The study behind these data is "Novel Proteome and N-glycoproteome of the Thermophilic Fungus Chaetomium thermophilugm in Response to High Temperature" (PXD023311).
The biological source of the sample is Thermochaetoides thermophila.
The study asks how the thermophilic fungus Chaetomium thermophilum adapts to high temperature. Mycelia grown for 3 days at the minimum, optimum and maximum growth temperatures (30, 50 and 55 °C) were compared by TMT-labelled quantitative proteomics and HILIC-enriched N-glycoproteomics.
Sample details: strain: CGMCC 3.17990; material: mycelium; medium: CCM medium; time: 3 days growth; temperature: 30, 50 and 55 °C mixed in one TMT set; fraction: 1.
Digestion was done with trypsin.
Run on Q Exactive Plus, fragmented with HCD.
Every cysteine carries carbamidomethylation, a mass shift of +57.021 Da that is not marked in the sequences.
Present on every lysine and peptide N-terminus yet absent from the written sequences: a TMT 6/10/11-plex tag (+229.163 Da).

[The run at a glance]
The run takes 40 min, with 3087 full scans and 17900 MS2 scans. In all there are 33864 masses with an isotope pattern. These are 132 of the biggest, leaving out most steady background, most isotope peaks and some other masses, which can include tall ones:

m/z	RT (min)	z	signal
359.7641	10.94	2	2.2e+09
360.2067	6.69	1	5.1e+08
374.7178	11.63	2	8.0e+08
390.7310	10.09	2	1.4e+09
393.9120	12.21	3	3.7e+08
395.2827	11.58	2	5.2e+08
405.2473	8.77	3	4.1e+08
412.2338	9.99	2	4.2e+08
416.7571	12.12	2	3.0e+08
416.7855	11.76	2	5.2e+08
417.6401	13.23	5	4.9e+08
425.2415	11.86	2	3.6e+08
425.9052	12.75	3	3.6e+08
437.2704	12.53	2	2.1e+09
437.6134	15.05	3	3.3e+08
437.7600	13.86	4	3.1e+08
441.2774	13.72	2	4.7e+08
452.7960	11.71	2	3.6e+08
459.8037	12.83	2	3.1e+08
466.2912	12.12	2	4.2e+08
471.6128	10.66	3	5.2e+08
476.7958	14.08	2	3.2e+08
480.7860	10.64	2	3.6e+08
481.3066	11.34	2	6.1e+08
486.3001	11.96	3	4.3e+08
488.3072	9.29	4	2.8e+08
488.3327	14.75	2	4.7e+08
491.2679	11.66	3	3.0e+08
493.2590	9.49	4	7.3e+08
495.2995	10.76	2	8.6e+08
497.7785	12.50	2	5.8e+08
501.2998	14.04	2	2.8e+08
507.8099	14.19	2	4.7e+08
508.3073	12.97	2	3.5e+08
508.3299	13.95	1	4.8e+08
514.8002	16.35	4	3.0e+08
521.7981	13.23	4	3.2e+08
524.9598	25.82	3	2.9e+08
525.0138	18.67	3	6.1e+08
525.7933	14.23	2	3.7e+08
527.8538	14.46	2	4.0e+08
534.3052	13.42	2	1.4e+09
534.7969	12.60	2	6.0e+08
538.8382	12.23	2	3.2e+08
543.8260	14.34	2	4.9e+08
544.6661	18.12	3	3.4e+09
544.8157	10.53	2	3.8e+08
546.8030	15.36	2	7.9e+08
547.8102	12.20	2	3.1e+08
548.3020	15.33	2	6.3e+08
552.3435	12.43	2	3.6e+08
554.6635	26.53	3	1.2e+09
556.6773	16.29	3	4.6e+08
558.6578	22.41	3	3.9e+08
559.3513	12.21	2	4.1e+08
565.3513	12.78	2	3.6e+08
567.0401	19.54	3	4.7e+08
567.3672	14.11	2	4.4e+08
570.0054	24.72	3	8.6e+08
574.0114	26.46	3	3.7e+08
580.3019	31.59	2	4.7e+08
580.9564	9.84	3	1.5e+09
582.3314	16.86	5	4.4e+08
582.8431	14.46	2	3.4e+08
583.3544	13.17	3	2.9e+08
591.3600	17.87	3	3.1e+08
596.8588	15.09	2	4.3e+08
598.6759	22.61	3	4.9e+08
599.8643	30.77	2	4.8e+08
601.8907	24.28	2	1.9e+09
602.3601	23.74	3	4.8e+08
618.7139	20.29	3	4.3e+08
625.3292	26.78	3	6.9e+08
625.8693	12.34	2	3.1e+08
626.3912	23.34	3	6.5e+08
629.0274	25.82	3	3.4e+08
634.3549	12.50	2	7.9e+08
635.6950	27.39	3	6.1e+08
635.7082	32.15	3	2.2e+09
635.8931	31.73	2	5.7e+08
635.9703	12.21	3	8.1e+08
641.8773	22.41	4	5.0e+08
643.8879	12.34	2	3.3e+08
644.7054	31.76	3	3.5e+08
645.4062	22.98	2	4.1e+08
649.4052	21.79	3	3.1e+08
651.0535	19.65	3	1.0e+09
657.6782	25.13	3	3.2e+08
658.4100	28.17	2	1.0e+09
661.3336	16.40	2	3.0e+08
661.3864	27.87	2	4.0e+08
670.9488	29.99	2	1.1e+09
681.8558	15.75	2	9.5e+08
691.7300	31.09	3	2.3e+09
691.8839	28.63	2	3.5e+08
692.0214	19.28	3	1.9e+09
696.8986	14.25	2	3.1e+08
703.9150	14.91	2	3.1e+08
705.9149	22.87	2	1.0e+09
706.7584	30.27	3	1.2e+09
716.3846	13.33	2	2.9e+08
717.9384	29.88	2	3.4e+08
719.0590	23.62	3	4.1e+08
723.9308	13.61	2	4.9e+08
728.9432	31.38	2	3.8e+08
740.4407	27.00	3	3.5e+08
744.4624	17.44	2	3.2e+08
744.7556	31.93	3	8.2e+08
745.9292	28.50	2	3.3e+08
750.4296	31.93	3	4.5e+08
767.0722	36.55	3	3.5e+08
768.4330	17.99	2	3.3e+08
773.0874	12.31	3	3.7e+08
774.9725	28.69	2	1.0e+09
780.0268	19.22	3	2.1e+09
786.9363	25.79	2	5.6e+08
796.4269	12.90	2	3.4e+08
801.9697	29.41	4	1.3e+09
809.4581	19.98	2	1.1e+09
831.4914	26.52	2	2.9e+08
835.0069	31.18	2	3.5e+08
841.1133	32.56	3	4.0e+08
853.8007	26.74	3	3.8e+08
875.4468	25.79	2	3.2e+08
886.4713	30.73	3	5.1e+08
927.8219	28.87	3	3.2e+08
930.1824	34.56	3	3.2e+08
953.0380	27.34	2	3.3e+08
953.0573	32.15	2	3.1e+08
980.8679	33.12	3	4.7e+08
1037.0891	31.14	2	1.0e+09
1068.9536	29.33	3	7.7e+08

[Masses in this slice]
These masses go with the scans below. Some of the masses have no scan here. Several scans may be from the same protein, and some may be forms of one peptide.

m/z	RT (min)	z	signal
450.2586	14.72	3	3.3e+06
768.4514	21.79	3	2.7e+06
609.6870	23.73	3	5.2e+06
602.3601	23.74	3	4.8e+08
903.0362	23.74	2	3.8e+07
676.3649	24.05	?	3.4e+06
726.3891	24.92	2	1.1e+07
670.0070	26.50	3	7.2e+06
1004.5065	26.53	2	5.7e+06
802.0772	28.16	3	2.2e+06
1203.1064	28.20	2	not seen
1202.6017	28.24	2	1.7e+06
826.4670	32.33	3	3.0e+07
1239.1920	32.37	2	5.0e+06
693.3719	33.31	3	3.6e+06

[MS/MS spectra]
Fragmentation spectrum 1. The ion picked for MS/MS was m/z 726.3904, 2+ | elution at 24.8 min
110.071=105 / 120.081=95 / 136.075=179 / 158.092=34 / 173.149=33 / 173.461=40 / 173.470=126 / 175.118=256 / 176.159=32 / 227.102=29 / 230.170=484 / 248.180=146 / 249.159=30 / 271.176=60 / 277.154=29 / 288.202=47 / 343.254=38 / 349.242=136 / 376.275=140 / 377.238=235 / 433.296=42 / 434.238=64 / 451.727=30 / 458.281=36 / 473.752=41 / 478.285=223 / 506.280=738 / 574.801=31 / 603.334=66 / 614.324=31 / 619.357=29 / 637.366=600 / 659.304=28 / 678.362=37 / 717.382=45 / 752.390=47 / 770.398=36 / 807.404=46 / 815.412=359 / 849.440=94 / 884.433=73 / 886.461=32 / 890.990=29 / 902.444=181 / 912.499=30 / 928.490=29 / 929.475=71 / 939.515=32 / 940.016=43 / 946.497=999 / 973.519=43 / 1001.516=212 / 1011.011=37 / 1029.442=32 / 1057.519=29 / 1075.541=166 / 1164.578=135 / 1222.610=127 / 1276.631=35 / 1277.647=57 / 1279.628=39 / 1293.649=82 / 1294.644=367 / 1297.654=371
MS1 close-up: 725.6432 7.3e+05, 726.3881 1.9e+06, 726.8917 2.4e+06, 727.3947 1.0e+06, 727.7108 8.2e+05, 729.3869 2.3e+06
Interpreted peaks: 175.12 y1, 288.20 y2, 637.37 y5, 752.39 y6, 849.44 y7, 946.50 y8, 473.75 y8(2+), 1075.54 y9, 377.24 b1, 506.28 b2, 603.33 b3, 815.41 b5, 902.44 b6, 1001.52 b7, 1164.58 b8, 158.09 y1-17, 271.18 y2-17, 434.24 y3-17, 619.36 y5-18, 928.49 y8-18, 929.48 y8-17, 884.43 b6-18, 349.24 a1, 478.29 a2, 973.52 a7, 717.38 precursor-18(2+), 227.10 internal-EP, 249.16 internal-YL-28, 277.15 internal-YL, 659.30 internal-PPDSVY, 120.08 immonium F, 136.08 immonium Y, 230.17 cleaved tag
Likeliest peptide: FEPPDSVYLR (0.99)

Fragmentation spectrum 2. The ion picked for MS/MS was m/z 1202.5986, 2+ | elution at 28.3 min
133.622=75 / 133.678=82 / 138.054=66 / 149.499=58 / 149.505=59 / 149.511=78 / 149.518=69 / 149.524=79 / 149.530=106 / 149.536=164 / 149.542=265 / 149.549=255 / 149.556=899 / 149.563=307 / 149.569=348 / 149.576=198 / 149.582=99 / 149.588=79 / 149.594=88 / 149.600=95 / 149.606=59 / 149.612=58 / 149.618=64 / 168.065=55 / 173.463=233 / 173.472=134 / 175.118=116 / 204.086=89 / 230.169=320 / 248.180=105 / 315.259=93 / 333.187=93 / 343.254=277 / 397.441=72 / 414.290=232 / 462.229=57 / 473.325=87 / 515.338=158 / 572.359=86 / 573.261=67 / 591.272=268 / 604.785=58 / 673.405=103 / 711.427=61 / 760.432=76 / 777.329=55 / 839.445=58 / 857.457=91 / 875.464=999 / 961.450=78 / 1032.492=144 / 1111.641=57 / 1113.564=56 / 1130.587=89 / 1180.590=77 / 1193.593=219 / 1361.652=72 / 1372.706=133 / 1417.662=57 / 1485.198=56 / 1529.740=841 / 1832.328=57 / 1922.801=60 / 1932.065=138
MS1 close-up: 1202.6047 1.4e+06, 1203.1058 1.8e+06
Interpreted peaks: 175.12 y1, 333.19 y3, 462.23 y4, 591.27 y5, 777.33 y7, 961.45 y9, 1032.49 y10, 1361.65 y13, 1529.74 y15, 343.25 b1, 414.29 b2, 515.34 b3, 572.36 b4, 673.41 b5, 760.43 b6, 875.46 b7, 1130.59 b10, 1372.71 b12, 573.26 y5-18, 857.46 b7-18, 315.26 a1, 1193.59 precursor-18(2+), 230.17 cleaved tag
Likeliest peptide: LATGTSDPASLEAALADEEASR (0.99)

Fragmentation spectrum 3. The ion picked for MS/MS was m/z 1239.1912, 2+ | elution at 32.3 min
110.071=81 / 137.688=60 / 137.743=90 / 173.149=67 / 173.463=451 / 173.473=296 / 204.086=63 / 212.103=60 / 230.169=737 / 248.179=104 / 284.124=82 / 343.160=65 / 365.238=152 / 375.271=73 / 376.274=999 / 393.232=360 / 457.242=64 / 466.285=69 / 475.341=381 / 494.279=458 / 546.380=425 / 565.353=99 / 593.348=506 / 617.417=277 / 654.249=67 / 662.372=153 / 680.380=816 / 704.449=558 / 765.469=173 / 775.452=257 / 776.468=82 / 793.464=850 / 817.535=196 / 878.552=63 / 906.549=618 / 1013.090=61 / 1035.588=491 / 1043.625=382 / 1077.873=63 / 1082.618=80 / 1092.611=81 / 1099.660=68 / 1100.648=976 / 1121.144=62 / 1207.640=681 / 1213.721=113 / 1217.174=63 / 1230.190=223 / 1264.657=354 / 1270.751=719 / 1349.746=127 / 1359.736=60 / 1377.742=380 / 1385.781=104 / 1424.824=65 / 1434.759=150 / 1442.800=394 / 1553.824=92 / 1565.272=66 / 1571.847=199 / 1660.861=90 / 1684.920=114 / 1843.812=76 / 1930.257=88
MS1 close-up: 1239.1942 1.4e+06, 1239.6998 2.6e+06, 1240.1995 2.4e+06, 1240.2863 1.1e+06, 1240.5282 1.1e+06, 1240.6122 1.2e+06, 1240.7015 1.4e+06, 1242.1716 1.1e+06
Interpreted peaks: 376.27 y1, 475.34 y2, 546.38 y3, 617.42 y4, 704.45 y5, 817.54 y6, 1043.63 y8, 1100.65 y9, 1270.75 y11, 1385.78 y12, 1442.80 y13, 1571.85 y14, 1684.92 y15, 393.23 b1, 494.28 b2, 593.35 b3, 680.38 b4, 793.46 b5, 906.55 b6, 1035.59 b7, 1092.61 b8, 1207.64 b9, 1264.66 b10, 1377.74 b11, 1434.76 b12, 1660.86 b14, 1553.82 y14-18, 662.37 b4-18, 775.45 b5-18, 1359.74 b11-18, 365.24 a1, 466.29 a2, 565.35 a3, 765.47 a5, 878.55 a6, 1349.75 a11, 1230.19 precursor-18(2+), 284.12 internal-GPE, 343.16 internal-GDGI, 230.17 cleaved tag
Likeliest peptide: YTVSLIEGDGIGPEISAAVK (0.99)

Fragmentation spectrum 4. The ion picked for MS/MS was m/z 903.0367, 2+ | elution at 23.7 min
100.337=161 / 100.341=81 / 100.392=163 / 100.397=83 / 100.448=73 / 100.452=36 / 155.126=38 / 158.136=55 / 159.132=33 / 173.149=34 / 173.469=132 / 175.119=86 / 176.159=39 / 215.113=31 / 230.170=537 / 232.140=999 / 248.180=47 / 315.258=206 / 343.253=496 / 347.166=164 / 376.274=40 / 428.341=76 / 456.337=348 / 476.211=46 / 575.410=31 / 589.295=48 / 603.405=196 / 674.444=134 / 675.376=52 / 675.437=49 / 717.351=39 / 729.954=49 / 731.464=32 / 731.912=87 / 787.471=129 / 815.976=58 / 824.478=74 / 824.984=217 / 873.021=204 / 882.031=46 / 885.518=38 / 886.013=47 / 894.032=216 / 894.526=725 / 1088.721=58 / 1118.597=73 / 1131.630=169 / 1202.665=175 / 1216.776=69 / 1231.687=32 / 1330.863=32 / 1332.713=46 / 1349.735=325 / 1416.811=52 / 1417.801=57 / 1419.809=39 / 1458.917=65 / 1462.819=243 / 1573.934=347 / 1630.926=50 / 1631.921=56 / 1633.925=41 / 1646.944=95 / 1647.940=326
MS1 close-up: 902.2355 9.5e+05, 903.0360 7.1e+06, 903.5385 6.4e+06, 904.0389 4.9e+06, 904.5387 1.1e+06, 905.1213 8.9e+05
Interpreted peaks: 175.12 y1, 232.14 y2, 347.17 y3, 476.21 y4, 589.30 y5, 717.35 y6, 1131.63 y8, 1202.67 y9, 1349.74 y10, 675.38 y10(2+), 1462.82 y11, 731.91 y11(2+), 343.25 b1, 456.34 b2, 603.41 b3, 674.44 b4, 731.46 b5, 1088.72 b6, 1216.78 b7, 1458.92 b9, 729.95 b9(2+), 1573.93 b10, 787.47 b10(2+), 815.98 b11(2+), 215.11 y2-17, 1332.71 y10-17, 315.26 a1, 428.34 a2, 575.41 a3, 894.03 precursor-18(2+), 894.53 precursor-17(2+), 230.17 cleaved tag
Likeliest peptide: LIFAGKQLEDGR (0.99)

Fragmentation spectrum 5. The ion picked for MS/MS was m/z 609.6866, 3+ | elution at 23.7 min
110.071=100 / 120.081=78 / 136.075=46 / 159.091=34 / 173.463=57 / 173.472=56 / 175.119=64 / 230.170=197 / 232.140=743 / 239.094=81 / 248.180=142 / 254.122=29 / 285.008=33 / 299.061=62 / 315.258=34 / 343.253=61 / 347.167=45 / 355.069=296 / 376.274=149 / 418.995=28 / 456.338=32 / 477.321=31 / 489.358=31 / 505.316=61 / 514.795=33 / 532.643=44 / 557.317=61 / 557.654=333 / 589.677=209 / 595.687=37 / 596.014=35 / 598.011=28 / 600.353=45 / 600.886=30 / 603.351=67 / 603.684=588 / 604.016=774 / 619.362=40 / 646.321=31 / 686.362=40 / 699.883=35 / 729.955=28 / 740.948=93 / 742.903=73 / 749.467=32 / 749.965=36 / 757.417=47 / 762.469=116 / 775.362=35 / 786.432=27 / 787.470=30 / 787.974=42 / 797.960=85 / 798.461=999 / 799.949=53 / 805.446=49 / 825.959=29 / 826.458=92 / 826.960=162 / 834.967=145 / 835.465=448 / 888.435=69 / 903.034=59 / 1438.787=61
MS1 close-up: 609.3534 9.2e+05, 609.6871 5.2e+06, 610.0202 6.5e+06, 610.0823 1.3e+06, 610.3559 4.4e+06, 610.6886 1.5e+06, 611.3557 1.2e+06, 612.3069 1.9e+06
Interpreted peaks: 175.12 y1, 232.14 y2, 347.17 y3, 686.36 y10(2+), 742.90 y11(2+), 343.25 b1, 456.34 b2, 740.95 b9(2+), 798.46 b10(2+), 315.26 a1, 603.68 precursor-18(3+), 604.02 precursor-17(3+), 120.08 immonium F, 230.17 cleaved tag
Likeliest peptide: LIFAGKQLEDGR + a sodium ion in place of a proton (+21.982 Da) (site open) (0.25)

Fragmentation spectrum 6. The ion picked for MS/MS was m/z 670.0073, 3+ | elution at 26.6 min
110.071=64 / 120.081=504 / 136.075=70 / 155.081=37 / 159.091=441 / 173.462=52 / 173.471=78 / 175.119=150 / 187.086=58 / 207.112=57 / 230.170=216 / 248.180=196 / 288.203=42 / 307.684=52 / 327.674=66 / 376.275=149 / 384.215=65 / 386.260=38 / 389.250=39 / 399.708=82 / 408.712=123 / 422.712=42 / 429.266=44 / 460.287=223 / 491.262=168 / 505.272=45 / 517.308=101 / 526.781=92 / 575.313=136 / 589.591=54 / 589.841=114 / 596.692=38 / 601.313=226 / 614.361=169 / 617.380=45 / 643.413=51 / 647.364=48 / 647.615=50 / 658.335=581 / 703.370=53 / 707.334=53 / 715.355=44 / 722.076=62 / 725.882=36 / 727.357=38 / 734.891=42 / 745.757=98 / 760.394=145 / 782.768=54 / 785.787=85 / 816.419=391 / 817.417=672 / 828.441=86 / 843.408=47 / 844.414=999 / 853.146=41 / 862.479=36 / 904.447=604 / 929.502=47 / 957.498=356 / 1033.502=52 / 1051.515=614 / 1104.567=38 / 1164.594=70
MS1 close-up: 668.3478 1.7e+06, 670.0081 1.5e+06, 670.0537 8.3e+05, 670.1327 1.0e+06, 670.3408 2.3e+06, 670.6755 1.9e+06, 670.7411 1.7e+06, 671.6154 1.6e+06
Interpreted peaks: 175.12 y1, 288.20 y2, 389.25 y3, 460.29 y4, 575.31 y5, 703.37 y6, 760.39 y7, 817.42 y8, 904.45 y9, 1051.52 y10, 1164.59 y11, 429.27 b2, 601.31 b4, 658.34 b5, 844.41 b6, 957.50 b7, 1104.57 b8, 1033.50 y10-18, 816.42 a6, 929.50 a7, 120.08 immonium F, 159.09 immonium W, 230.17 cleaved tag
Likeliest peptide: AQGDGWIFSGGQDATIR (0.99)

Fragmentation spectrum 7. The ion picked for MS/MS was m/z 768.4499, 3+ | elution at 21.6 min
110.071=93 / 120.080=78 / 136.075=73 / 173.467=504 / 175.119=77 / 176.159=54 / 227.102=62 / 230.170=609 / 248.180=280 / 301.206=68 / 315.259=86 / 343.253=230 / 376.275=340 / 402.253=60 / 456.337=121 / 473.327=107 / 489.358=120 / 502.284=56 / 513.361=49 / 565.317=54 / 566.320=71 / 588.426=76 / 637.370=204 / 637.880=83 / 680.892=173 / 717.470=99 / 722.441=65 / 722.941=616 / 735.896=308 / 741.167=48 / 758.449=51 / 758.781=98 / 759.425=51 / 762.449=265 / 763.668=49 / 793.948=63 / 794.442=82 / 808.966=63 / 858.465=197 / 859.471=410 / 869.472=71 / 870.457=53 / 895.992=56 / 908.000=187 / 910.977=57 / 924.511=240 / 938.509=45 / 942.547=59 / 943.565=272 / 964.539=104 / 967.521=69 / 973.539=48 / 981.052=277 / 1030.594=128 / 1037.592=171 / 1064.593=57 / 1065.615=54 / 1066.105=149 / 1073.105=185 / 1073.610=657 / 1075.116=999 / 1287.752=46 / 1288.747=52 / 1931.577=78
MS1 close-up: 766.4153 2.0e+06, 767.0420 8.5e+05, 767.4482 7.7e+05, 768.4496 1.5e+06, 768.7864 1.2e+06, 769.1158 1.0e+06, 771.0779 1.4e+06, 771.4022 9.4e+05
Interpreted peaks: 376.28 y1, 489.36 y2, 588.43 y3, 717.47 y4, 943.57 y6, 1030.59 y7, 722.94 y9(2+), 808.97 y11(2+), 895.99 y13(2+), 924.51 y14(2+), 981.05 y15(2+), 343.25 b1, 456.34 b2, 513.36 b3, 859.47 b7, 637.37 b9(2+), 680.89 b10(2+), 793.95 b12(2+), 858.47 b13(2+), 908.00 b14(2+), 964.54 b15(2+), 315.26 a1, 762.45 precursor-18(3+), 227.10 internal-PE, 230.17 cleaved tag
Likeliest peptide: LLGSSGDGKSPEEVIK (0.99)

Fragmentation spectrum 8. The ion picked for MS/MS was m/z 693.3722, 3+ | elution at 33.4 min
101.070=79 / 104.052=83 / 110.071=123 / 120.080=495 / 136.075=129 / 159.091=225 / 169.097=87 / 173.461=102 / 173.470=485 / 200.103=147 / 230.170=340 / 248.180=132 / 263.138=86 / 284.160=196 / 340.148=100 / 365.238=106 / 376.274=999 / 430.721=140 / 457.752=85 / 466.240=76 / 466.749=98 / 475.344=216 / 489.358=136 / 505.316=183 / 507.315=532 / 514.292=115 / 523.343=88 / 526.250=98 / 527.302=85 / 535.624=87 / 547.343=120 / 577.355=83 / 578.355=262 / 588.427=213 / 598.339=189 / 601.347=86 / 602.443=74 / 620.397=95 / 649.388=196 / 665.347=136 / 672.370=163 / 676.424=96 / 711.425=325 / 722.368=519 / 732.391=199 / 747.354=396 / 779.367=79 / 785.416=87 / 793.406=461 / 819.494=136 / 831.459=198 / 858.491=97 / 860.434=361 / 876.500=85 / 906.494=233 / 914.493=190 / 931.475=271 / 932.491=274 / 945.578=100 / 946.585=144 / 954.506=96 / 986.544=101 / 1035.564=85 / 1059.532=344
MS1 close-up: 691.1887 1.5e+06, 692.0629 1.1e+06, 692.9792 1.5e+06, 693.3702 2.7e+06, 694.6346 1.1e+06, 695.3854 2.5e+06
Interpreted peaks: 376.27 y1, 505.32 y2, 665.35 y3, 722.37 y4, 793.41 y5, 906.49 y6, 747.35 b5, 860.43 b6, 931.48 b7, 1059.53 b8, 101.07 immonium Q, 104.05 immonium M, 230.17 cleaved tag
Likeliest peptide: AMEEGLAQLLAGCEK (0.99)

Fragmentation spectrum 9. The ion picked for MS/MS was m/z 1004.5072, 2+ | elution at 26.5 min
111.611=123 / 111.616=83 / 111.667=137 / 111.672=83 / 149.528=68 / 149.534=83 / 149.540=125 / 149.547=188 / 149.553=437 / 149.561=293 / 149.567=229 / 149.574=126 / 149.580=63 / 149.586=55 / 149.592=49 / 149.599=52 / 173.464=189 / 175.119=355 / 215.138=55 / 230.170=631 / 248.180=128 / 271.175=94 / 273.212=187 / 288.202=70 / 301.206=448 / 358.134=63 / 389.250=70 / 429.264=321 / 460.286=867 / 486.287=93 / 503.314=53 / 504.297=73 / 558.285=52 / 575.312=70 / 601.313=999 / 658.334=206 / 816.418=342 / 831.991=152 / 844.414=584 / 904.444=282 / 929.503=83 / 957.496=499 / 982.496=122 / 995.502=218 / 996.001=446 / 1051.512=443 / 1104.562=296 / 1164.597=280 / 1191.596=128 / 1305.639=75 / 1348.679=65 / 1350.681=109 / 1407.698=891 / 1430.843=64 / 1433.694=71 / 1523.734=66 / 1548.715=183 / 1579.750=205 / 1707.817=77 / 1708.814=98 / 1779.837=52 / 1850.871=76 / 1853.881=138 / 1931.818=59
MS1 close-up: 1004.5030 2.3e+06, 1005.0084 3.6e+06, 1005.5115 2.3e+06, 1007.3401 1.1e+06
The same neutral mass as scan 6, at another charge and at about the same time. Recurring here: scan 6's y1, y2, y3, y4, y5, y9, y10 and y11.
Interpreted peaks: 175.12 y1, 288.20 y2, 389.25 y3, 460.29 y4, 575.31 y5, 904.44 y9, 1051.51 y10, 1164.60 y11, 1350.68 y12, 1407.70 y13, 1579.75 y15, 1707.82 y16, 301.21 b1, 429.26 b2, 486.29 b3, 601.31 b4, 658.33 b5, 844.41 b6, 957.50 b7, 1104.56 b8, 1191.60 b9, 1305.64 b11, 1433.69 b12, 1548.72 b13, 271.18 y2-17, 558.29 y5-17, 273.21 a1, 816.42 a6, 929.50 a7, 995.50 precursor-18(2+), 215.14 internal-TI, 358.13 internal-QGDG, 230.17 cleaved tag, 996.00 precursor-18(2+) iso1, 1708.81 y16 iso1
Likeliest peptide: AQGDGWIFSGGQDATIR (0.99)

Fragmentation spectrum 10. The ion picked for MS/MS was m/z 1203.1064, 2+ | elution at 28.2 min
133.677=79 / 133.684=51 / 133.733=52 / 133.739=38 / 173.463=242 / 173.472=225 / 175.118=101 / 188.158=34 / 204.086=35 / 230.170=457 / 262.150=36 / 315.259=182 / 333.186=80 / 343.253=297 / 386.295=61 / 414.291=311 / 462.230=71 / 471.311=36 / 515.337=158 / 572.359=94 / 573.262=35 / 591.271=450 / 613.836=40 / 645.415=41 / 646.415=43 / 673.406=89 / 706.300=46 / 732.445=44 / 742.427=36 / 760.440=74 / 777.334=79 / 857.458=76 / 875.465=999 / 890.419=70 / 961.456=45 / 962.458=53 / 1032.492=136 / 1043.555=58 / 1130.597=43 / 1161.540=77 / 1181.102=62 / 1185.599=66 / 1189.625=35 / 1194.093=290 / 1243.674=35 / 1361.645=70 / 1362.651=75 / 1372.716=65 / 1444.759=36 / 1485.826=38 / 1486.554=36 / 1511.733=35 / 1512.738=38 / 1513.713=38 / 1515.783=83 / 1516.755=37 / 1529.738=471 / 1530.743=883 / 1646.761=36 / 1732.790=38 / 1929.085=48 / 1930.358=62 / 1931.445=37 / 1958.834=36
Interpreted peaks: 175.12 y1, 262.15 y2, 333.19 y3, 462.23 y4, 591.27 y5, 706.30 y6, 777.33 y7, 890.42 y8, 961.46 y9, 1032.49 y10, 1161.54 y11, 1361.65 y13, 1529.74 y15, 343.25 b1, 414.29 b2, 515.34 b3, 572.36 b4, 673.41 b5, 760.44 b6, 875.47 b7, 1043.56 b9, 1130.60 b10, 1243.67 b11, 1372.72 b12, 573.26 y5-18, 1511.73 y15-18, 742.43 b6-18, 857.46 b7-18, 315.26 a1, 386.30 a2, 645.42 a5, 732.45 a6, 1194.09 precursor-17(2+), 230.17 cleaved tag, 646.42 a5 iso1, 962.46 y9 iso1, 1362.65 y13 iso1, 1512.74 y15-18 iso1, 1530.74 y15 iso1
Likeliest peptide: LATGTSDPASLEAALADEEASR picked at isotope +1 (0.99)

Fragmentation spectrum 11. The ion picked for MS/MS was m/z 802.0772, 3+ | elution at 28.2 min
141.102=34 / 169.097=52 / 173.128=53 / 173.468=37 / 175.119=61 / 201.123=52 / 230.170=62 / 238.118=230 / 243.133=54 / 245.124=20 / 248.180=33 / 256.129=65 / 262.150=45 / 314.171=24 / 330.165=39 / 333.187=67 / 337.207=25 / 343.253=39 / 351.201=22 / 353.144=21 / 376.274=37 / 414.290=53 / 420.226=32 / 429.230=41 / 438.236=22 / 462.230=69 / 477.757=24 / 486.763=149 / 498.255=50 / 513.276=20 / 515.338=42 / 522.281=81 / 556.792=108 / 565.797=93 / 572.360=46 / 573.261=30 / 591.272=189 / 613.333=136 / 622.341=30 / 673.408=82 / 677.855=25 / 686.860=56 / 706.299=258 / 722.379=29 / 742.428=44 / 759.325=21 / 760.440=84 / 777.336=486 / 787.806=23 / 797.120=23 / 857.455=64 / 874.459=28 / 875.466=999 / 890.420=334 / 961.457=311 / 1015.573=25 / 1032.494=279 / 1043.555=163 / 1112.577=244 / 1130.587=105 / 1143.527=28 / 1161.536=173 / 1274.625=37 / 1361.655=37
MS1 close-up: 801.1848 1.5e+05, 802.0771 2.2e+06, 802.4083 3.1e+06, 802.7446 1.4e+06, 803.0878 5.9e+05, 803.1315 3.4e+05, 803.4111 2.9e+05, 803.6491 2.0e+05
Same neutral mass as scan 2, at another charge and at about the same time. The peaks in common include scan 2's y1, y3, y4, y5, y7, y9, y10 and y13.
Interpreted peaks: 175.12 y1, 262.15 y2, 333.19 y3, 462.23 y4, 591.27 y5, 706.30 y6, 777.34 y7, 890.42 y8, 961.46 y9, 1032.49 y10, 1161.54 y11, 1274.63 y12, 1361.66 y13, 343.25 b1, 414.29 b2, 515.34 b3, 572.36 b4, 673.41 b5, 760.44 b6, 875.47 b7, 1043.56 b9, 1130.59 b10, 245.12 y2-17, 573.26 y5-18, 759.33 y7-18, 1143.53 y11-18, 742.43 b6-18, 857.46 b7-18, 1112.58 b10-18, 141.10 internal-PA-28, 169.10 internal-PA, 173.13 internal-SL-28, 201.12 internal-SL, 238.12 internal-PAS-18, 243.13 internal-LE, 256.13 internal-PAS, 314.17 internal-LEA, 330.17 internal-SLE, 498.26 internal-PASLE, 230.17 cleaved tag
Likeliest peptide: LATGTSDPASLEAALADEEASR (0.90)

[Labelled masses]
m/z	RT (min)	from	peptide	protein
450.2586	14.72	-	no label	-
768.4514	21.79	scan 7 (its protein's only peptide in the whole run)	LLGSSGDGKSPEEVIK	Uncharacterized protein (G0RY80) (rests on one peptide)
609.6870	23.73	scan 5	LIFAGKQLEDGR, carrying a sodium ion in place of a proton (+21.982 Da) at an undetermined site (only a guess)	Putative ribosomal protein (G0S8G4), if the peptide is right
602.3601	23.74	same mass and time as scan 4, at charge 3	LIFAGKQLEDGR	Putative ribosomal protein (G0S8G4)
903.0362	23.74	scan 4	LIFAGKQLEDGR	Putative ribosomal protein (G0S8G4)
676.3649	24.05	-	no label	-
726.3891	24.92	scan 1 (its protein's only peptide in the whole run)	FEPPDSVYLR	Uncharacterized protein (G0S1T6) (rests on one peptide)
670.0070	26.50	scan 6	AQGDGWIFSGGQDATIR	Striatin N-terminal domain-containing protein (G0RYQ9)
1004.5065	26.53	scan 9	AQGDGWIFSGGQDATIR	Striatin N-terminal domain-containing protein (G0RYQ9)
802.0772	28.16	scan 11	LATGTSDPASLEAALADEEASR	Striatin N-terminal domain-containing protein (G0RYQ9)
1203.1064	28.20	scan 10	LATGTSDPASLEAALADEEASR picked at isotope +1	Striatin N-terminal domain-containing protein (G0RYQ9)
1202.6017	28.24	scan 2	LATGTSDPASLEAALADEEASR	Striatin N-terminal domain-containing protein (G0RYQ9)
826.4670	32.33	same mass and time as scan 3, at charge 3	YTVSLIEGDGIGPEISAAVK	Isocitrate dehydrogenase [NAD] subunit 2, mitochondrial (G0S5U4)
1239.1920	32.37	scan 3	YTVSLIEGDGIGPEISAAVK	Isocitrate dehydrogenase [NAD] subunit 2, mitochondrial (G0S5U4)
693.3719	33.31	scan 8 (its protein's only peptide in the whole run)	AMEEGLAQLLAGCEK	Elongator complex protein 1 (G0S1I1) (rests on one peptide)

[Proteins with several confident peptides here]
- Scans 2, 6, 9, 10 and 11: 2 peptides of Striatin N-terminal domain-containing protein (CTHT_0007560, G0RYQ9, Chaetomium thermophilum). These scans cover residues 131-152 and 498-514 of its 835 residues.